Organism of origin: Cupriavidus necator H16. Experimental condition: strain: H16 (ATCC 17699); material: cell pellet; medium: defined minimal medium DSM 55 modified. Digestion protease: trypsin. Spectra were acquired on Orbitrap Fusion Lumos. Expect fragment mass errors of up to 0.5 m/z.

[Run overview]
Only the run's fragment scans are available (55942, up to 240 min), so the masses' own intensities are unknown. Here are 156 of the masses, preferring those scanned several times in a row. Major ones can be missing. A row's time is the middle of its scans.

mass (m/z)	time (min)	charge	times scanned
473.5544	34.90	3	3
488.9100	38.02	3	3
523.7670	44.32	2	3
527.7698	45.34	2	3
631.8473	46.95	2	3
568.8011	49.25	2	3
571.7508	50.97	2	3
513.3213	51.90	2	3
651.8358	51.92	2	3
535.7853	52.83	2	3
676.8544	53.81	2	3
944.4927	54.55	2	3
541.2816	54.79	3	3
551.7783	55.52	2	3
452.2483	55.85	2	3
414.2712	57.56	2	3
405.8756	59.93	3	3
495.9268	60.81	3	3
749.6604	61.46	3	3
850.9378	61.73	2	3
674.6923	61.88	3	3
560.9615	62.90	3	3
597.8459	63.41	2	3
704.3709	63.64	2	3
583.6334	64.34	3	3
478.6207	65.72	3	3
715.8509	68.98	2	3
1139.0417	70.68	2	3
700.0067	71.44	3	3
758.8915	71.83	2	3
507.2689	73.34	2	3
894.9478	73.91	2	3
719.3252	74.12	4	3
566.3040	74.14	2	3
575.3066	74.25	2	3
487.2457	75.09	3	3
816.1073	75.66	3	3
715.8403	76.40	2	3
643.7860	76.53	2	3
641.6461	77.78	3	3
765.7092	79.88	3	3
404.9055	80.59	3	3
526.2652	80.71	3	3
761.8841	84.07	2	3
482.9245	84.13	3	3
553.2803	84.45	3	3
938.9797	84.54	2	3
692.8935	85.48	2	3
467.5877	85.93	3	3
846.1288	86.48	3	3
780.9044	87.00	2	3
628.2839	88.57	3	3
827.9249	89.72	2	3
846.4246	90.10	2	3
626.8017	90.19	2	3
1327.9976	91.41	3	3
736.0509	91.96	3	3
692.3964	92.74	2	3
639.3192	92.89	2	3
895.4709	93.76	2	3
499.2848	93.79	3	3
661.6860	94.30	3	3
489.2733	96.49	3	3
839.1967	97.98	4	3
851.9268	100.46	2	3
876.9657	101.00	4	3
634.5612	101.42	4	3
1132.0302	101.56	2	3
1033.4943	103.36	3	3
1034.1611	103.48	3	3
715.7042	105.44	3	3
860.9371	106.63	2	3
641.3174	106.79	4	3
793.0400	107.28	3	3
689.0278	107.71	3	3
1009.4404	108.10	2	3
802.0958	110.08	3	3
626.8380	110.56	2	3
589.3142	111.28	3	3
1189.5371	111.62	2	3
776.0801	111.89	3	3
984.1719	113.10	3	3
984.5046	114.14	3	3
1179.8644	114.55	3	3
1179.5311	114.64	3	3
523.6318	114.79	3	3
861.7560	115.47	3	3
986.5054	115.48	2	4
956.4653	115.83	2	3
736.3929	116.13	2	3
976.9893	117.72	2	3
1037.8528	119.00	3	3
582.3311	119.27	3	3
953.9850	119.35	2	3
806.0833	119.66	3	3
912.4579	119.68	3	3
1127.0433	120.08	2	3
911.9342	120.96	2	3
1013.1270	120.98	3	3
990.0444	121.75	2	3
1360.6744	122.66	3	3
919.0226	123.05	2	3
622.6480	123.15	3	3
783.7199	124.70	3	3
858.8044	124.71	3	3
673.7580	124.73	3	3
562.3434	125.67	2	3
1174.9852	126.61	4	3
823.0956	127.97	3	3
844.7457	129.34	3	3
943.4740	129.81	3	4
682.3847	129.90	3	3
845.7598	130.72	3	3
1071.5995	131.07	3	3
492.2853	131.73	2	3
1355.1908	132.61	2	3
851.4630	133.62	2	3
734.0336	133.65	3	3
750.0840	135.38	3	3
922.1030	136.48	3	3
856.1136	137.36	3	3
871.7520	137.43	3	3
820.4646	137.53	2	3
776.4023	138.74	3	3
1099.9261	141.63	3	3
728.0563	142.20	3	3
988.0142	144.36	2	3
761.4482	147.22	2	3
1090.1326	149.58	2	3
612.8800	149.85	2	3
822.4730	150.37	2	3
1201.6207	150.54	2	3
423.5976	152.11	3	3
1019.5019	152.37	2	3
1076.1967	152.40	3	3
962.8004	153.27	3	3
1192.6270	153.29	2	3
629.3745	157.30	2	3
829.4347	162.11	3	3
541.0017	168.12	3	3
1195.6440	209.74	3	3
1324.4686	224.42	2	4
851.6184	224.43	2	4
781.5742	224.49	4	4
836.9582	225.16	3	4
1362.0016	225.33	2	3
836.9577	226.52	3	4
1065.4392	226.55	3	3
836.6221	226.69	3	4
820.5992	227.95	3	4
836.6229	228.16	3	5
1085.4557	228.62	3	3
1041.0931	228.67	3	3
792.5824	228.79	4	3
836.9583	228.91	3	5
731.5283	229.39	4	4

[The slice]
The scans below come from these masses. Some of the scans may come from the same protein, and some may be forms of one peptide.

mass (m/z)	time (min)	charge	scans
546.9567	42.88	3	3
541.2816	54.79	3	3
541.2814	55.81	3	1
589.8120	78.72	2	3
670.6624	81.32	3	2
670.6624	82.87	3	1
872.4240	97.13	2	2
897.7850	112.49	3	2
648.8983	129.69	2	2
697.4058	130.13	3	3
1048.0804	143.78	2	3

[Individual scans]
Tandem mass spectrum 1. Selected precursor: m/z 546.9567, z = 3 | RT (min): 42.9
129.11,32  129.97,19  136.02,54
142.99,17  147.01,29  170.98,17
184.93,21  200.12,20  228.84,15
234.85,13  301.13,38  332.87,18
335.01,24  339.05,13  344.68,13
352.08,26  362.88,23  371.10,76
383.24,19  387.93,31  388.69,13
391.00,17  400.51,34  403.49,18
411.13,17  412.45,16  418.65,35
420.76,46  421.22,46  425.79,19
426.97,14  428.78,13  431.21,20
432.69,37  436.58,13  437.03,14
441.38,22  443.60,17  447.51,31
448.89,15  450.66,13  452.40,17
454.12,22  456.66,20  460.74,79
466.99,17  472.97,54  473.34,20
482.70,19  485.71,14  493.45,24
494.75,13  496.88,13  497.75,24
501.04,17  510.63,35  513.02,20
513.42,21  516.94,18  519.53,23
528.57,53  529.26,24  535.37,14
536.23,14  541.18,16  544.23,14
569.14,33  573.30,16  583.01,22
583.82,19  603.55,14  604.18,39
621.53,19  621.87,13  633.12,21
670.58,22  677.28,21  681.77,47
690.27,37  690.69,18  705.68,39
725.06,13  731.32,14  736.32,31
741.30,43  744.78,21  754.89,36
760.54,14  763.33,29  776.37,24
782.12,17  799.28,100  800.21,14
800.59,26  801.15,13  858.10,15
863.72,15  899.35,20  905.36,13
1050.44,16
Possible identities:
1. QLRGTQDVHETNLK (confident, 98%)
Peak labels:
y(1)-H2O 129.11
y(1) 147.01
y(6)^2 371.10
b(7)^2 400.51
y(7)^2 421.22
prec-H2O^3 541.18
b(10)^2 583.01
y(5) 604.18
y(11)^2 621.53
b(12)^2 690.27
y(6) 741.30
b(7) 799.28
b(7) 13C 800.21

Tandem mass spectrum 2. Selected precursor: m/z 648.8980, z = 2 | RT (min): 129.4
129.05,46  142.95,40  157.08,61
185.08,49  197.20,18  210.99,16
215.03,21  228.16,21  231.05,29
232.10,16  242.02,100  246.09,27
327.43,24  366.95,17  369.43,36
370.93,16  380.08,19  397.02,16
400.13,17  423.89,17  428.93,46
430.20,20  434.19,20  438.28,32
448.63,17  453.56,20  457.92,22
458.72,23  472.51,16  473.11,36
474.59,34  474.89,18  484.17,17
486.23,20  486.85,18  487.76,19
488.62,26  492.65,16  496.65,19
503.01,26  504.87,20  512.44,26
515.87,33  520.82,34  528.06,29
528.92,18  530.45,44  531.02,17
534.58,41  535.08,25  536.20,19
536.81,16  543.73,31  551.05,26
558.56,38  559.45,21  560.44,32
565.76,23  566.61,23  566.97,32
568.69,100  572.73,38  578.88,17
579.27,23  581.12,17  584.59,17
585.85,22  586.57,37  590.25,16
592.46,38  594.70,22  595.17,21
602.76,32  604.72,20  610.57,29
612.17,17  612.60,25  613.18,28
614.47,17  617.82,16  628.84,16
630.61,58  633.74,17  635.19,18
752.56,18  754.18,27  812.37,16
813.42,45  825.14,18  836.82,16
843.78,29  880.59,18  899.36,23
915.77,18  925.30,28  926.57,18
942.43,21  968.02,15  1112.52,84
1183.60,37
Possible identities:
1. IAGLEAQLAALKV (confident, 99%)
Peak labels:
a(2) 157.08
b(2) 185.08
b(3) 242.02
y(2) 246.09
y(4) 430.20
b(5) 484.17
y(12)^2 592.46
y(6) 614.47
y(8) 813.42
y(9) 942.43
y(11) 1112.52
y(12) 1183.60

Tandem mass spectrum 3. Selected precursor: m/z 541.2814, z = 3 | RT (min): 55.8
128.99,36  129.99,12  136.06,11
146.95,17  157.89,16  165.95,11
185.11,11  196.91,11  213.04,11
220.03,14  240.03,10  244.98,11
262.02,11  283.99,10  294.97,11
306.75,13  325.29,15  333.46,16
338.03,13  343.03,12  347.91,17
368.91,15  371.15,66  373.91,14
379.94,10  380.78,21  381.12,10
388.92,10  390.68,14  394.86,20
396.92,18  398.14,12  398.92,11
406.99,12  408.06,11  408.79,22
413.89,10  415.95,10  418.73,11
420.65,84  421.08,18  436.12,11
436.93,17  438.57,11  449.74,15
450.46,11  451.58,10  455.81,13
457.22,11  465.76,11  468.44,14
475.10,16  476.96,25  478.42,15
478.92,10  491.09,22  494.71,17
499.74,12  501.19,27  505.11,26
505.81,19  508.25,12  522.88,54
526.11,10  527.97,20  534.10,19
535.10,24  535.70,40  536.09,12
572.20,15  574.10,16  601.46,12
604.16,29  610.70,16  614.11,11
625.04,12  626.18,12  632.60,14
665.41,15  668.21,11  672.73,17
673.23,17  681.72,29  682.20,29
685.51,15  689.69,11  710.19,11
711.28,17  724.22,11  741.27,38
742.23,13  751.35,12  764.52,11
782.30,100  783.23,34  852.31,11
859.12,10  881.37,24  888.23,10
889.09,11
Against scan 1, the neutral mass is about 17.03 Da lighter. The peaks in common include scan 1's y(1), y(5), y(6) and y(6)^2. Moved by the same mass, divided by the ion's charge: that scan's b(7) to 782.30, b(12)^2 to 681.72.
Possible identities:
1. (pyro)-QLRGTQDVHETNLK (confident, 99%)
Peak labels:
y(1)-H2O 128.99
y(1) 146.95
y(6)^2 371.15
y(7)^2 420.65
y(4)-H2O 457.22
y(4) 475.10
y(5) 604.16
b(12)^2 681.72
y(6)-NH3 724.22
y(6) 741.27
y(6) 13C 742.23
b(7) 782.30
b(7) 13C 783.23
b(8) 881.37

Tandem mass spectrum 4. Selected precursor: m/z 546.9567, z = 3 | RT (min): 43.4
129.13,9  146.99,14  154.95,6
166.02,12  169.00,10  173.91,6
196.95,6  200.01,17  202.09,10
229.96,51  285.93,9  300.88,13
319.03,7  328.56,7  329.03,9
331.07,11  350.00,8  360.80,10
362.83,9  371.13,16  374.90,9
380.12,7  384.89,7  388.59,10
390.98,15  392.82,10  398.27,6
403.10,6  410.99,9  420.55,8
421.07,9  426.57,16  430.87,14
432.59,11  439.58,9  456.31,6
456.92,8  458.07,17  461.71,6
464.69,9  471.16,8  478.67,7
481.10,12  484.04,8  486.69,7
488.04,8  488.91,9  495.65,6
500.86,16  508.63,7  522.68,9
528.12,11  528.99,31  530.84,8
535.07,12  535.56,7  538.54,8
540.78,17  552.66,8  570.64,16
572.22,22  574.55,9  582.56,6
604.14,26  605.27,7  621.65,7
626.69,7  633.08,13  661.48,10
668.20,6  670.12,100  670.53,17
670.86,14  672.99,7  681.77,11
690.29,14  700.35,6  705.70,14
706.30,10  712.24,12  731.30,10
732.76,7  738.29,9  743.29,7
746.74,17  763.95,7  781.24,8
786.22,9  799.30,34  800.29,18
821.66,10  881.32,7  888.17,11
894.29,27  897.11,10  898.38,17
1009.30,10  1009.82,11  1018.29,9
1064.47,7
The same precursor as scan 1. Recurring here: that scan's b(7), y(1) and y(5).
Possible identities:
1. QLRGTQDVHETNLK (confident, 99%)
Peak labels:
y(1) 146.99
b(3)-H2O 380.12
b(3) 398.27
y(7)^2 420.55
y(5) 604.14
y(5) 13C 605.27
b(12)^2 or y(12)-H2O^2 690.29
b(7) 799.30
b(7) 13C 800.29
b(8)-NH3 881.32
b(8) 898.38

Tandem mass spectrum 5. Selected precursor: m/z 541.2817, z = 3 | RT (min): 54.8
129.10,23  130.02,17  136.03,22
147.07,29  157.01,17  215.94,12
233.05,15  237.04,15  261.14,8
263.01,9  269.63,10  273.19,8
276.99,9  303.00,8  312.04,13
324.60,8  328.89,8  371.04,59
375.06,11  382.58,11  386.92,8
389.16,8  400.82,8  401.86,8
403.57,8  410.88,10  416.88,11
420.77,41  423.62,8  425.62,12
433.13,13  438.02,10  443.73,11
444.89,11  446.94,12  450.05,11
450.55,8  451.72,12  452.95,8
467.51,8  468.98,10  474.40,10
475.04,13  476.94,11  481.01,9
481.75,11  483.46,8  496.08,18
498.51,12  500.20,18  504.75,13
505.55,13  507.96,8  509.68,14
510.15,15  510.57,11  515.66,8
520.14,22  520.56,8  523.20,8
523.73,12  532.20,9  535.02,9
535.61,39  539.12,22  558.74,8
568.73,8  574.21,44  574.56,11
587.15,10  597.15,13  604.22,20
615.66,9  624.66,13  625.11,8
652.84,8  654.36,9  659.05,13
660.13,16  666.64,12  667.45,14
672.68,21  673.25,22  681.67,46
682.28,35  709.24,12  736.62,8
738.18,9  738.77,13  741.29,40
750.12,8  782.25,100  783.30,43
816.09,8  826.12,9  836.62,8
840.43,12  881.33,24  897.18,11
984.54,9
The same precursor as scan 3. Recurring here: that scan's b(7), b(8), b(12)^2, y(1), y(5), y(6), y(6)^2 and y(7)^2.
Possible identities:
1. (pyro)-QLRGTQDVHETNLK (confident, 99%)
Peak labels:
y(1) 147.07
y(6)^2 371.04
y(7)^2 420.77
b(9)^2 509.68
b(5) 539.12
b(10)^2 574.21
y(5) 604.22
b(11)^2 624.66
b(12)^2 681.67
b(13)^2 738.18
y(6) 741.29
b(7) 782.25
b(7) 13C 783.30
y(7) 840.43
b(8) 881.33

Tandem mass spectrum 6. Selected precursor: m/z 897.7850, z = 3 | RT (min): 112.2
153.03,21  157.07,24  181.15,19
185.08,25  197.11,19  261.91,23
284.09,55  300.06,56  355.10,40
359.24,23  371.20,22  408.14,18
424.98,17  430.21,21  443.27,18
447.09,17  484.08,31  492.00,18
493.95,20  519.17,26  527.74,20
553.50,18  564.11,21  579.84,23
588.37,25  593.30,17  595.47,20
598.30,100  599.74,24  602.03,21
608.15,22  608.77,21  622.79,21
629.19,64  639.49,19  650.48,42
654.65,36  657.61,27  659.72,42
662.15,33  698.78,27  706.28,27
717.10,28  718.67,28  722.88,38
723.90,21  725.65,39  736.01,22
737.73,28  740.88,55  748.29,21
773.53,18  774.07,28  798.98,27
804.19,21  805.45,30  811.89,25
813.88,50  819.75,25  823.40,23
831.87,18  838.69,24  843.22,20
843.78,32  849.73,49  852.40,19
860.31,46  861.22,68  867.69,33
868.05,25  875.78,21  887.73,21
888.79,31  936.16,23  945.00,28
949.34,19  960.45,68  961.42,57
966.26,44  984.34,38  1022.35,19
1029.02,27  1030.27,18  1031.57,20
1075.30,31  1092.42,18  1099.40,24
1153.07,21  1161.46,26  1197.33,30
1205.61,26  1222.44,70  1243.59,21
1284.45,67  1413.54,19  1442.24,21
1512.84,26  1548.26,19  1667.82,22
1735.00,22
Possible identities:
1. LADAPAQPGAHDVLLFDGEADAGTIAR (confident, 98%)
Peak labels:
a(2) or y(1)-H2O 157.07
b(2) 185.08
b(3) 300.06
y(3) 359.24
b(4) 371.20
y(6) 588.37
y(16)^2 831.87
y(26)^3 860.31
y(18)^2 936.16
y(10) 960.45
y(11) 1075.30
y(23)^2 1161.46
y(12) 1222.44
b(13) 1243.59

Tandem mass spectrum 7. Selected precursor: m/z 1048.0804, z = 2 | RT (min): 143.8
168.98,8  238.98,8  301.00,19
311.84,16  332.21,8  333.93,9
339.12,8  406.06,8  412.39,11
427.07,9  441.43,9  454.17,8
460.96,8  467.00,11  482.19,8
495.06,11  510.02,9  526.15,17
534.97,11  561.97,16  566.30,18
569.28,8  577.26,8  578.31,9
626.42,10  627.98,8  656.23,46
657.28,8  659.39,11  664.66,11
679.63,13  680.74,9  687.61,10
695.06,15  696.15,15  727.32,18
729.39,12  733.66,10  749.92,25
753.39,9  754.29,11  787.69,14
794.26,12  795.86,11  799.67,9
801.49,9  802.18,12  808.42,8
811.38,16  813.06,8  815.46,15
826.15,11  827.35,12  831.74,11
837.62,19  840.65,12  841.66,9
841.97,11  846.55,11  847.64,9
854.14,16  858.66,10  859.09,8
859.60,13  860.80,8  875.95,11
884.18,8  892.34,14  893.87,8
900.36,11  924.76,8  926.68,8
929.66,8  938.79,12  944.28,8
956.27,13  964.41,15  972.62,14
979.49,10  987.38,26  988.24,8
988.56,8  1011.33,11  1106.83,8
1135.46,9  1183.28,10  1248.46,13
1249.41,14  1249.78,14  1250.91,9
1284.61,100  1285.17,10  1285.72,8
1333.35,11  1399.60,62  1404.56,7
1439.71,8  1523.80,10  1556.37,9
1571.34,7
Possible identities:
1. VALQGNIDPTVLFAPEAAIR (probable, 90%)
Peak labels:
y(6) 656.23
y(6) 13C 657.28
b(7) 696.15
y(7) 727.32
b(8)-NH3 794.26
b(8) 811.38
y(9) 987.38
y(9) 13C 988.24
y(12) 1284.61
y(13) 1399.60
b(14) 1439.71

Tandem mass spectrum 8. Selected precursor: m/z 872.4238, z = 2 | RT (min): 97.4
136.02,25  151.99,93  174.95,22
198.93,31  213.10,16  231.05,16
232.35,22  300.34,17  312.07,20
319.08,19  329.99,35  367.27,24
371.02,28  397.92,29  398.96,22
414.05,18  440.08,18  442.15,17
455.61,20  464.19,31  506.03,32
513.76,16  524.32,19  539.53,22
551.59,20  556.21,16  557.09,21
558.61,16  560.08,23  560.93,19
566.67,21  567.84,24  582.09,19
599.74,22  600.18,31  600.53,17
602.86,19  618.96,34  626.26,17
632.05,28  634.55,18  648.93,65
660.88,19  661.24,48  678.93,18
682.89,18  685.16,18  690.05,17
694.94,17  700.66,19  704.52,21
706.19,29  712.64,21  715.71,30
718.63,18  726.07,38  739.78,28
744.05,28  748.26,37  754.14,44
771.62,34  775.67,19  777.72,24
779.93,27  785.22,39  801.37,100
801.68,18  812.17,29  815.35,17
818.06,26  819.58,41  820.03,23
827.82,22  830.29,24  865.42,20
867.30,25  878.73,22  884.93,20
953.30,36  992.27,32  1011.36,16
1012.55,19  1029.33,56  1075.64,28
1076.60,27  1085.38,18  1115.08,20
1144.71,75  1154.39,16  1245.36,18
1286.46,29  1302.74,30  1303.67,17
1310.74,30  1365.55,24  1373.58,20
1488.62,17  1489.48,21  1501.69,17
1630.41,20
Possible identities:
1. AALDAGTDDLPADITER (confident, 99%)
Peak labels:
y(1) 174.95
b(5) 442.15
b(7) 600.18
y(6) 704.52
y(7) 801.37
b(9) 830.29
y(9)-NH3 or a(11) 1012.55
y(9) 1029.33
y(10) 1144.71
y(12) 1302.74
y(12) 13C 1303.67
y(13) 1373.58
y(14) 1488.62

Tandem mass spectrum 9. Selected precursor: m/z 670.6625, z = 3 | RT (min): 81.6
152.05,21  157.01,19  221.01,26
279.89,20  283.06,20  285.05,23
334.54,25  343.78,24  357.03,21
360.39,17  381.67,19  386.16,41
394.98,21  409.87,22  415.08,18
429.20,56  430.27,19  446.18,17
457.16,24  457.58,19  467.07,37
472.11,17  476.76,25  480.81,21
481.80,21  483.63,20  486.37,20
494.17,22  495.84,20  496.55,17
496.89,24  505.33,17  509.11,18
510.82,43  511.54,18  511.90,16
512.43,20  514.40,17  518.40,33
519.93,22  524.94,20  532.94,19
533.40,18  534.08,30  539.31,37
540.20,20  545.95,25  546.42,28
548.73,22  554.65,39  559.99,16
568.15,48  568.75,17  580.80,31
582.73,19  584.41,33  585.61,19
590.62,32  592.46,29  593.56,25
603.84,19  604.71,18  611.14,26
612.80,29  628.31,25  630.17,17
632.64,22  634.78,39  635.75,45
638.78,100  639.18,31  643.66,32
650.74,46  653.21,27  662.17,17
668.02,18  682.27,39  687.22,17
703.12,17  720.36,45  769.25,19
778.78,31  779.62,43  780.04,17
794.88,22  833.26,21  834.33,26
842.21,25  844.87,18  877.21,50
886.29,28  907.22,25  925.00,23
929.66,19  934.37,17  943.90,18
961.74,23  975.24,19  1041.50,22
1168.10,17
Possible identities:
1. THFADGGTFDQIYQPGKK (confident, 99%)
Peak labels:
b(7)^2 343.78
b(3) 386.16
y(4) 429.20
y(4) 13C 430.27
b(4) 457.16
y(6) 720.36
y(7) 833.26
b(9) 934.37

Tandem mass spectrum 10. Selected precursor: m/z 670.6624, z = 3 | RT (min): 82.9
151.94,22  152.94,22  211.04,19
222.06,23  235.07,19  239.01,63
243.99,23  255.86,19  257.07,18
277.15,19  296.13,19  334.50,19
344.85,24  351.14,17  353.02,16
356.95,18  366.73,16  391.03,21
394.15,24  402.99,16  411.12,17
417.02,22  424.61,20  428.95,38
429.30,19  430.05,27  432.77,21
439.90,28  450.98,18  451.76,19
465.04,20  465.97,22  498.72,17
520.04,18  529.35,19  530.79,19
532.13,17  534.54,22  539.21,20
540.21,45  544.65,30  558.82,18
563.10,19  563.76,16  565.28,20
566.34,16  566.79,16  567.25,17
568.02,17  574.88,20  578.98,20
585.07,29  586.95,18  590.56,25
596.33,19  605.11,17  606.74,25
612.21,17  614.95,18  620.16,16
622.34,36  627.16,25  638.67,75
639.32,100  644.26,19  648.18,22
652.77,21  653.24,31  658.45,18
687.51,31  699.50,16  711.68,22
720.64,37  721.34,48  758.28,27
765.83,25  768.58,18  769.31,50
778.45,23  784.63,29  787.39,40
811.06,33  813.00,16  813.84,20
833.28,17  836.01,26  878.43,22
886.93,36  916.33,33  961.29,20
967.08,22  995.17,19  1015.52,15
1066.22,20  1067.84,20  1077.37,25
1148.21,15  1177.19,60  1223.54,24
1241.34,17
Possible identities:
1. THFADGGTFDQIYQPGKK (probable, 90%)
Peak labels:
a(2) 211.04
b(2) 239.01
b(8)^2 394.15
y(4) 428.95
y(5)-H2O or y(9)^2 539.21
y(10)^2 612.21
b(8)-H2O 769.31
b(8) 787.39
y(15)^2 813.00
y(7) 833.28
y(16)^2 886.93
y(8) 961.29
b(11) 1177.19
y(10) 1223.54

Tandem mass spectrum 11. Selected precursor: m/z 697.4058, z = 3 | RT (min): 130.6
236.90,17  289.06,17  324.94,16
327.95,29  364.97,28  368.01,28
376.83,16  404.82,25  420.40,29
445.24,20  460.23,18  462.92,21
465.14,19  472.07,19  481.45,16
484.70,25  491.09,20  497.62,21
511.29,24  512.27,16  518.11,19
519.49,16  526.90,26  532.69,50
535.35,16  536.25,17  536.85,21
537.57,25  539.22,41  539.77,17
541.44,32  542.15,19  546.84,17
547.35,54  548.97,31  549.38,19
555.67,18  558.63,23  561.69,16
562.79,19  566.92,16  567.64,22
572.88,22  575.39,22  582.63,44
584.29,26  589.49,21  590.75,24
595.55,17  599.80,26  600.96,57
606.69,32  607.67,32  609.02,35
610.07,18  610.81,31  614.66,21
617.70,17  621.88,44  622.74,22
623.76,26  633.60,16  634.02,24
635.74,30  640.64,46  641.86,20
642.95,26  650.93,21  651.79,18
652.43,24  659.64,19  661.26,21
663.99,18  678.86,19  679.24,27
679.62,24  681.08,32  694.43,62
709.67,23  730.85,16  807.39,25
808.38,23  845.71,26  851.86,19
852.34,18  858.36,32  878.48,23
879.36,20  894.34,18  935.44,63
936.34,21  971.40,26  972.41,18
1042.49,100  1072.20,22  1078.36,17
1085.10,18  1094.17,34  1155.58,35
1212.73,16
Possible identities:
1. VAAIRPSYLALGAIFPTTTK (confident, 99%)
Peak labels:
b(5) 511.29
y(5) 547.35
b(12)^2 606.69
y(18)^3 640.64
y(6) 694.43
y(7) 807.39
b(8) 858.36
y(8) 878.48
y(9) 935.44
y(9) 13C 936.34
b(9) 971.40
b(9) 13C 972.41
b(10) 1042.49
b(11) 1155.58
b(12) 1212.73

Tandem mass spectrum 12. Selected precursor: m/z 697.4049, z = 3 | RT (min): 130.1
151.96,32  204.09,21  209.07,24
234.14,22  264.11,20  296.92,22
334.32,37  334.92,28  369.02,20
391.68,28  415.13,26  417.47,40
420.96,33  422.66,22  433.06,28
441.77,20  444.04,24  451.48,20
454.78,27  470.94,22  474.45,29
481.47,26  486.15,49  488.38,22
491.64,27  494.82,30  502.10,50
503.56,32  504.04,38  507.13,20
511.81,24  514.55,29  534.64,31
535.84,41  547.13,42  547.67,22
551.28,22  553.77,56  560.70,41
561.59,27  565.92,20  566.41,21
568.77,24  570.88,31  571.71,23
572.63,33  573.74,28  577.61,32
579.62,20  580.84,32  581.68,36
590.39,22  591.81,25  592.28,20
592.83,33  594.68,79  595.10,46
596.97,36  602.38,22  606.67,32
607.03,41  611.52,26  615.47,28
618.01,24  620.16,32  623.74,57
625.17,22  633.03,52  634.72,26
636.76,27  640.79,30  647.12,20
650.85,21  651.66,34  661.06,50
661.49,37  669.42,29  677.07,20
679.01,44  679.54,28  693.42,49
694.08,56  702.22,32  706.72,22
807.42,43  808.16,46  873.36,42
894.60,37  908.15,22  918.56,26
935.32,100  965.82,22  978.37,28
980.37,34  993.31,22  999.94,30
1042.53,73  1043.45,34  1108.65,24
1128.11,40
Same precursor as scan 11. The peaks in common include that scan's b(10), b(12)^2, y(5), y(6), y(7), y(9) and y(18)^3.
Possible identities:
1. VAAIRPSYLALGAIFPTTTK (probable, 90%)
Peak labels:
y(4)-NH3 433.06
b(9)^2 486.15
y(5) 547.13
y(11)^2 560.70
b(12)^2 607.03
y(18)^3 640.79
y(6) 694.08
y(7) 807.42
y(9) 935.32
b(10) 1042.53
b(10) 13C 1043.45

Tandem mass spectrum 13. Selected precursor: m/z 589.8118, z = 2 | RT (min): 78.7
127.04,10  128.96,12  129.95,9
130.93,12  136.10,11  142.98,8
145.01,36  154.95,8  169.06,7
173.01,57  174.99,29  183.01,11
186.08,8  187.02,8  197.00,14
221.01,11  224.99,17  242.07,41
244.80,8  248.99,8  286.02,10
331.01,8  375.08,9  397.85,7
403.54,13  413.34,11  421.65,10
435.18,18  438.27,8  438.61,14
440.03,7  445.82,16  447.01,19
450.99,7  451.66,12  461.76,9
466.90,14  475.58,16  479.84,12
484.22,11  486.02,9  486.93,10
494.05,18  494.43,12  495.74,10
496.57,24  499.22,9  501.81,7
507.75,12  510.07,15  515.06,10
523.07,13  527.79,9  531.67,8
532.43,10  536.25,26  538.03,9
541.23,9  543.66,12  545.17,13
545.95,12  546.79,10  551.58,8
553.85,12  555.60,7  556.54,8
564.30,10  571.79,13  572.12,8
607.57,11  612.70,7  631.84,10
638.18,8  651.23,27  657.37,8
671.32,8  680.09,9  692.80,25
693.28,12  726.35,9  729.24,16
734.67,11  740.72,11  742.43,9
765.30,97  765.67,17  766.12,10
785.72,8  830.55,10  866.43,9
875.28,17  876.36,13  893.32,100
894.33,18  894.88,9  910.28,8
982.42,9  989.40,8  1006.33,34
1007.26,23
Possible identities:
1. TALQNDTFLR (confident, 99%)
Peak labels:
a(2) 145.01
b(2)-H2O 154.95
b(2) 173.01
y(1) 174.99
b(3) 286.02
y(3) 435.18
y(7)-H2O^2 438.27
y(4) 536.25
y(5) 651.23
y(6) 765.30
y(7) 893.32
y(7) 13C 894.33
y(8)-NH3 989.40
y(8) 1006.33
y(8) 13C 1007.26

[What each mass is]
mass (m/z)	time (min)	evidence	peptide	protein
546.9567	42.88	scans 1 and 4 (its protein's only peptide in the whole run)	QLRGTQDVHETNLK	rpmI (rests on one peptide)
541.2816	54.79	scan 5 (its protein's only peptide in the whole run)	(pyro)-QLRGTQDVHETNLK	rpmI (rests on one peptide)
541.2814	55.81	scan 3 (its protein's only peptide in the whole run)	(pyro)-QLRGTQDVHETNLK	rpmI (rests on one peptide)
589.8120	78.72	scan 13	TALQNDTFLR	hemE
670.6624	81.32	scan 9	THFADGGTFDQIYQPGKK	cysP
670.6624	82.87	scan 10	THFADGGTFDQIYQPGKK	cysP
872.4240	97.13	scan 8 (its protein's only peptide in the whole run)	AALDAGTDDLPADITER	DUF3619 family protein (Q0KCU6) (rests on one peptide)
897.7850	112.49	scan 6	LADAPAQPGAHDVLLFDGEADAGTIAR	thiE
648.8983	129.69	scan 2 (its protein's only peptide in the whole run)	IAGLEAQLAALKV	hypB2 (rests on one peptide)
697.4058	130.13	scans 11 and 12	VAAIRPSYLALGAIFPTTTK	thiE
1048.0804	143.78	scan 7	VALQGNIDPTVLFAPEAAIR	hemE

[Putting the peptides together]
- Scans 6, 11 and 12: 2 peptides of Thiamine monophosphate synthase (thiE, Q0KF30). These scans cover residues 38-64 and 285-304 of its 378 residues.
- Scans 7 and 13: 2 peptides of Uroporphyrinogen decarboxylase (hemE, Q0K5N1). These scans cover residues 2-11 and 289-308 of its 363 residues.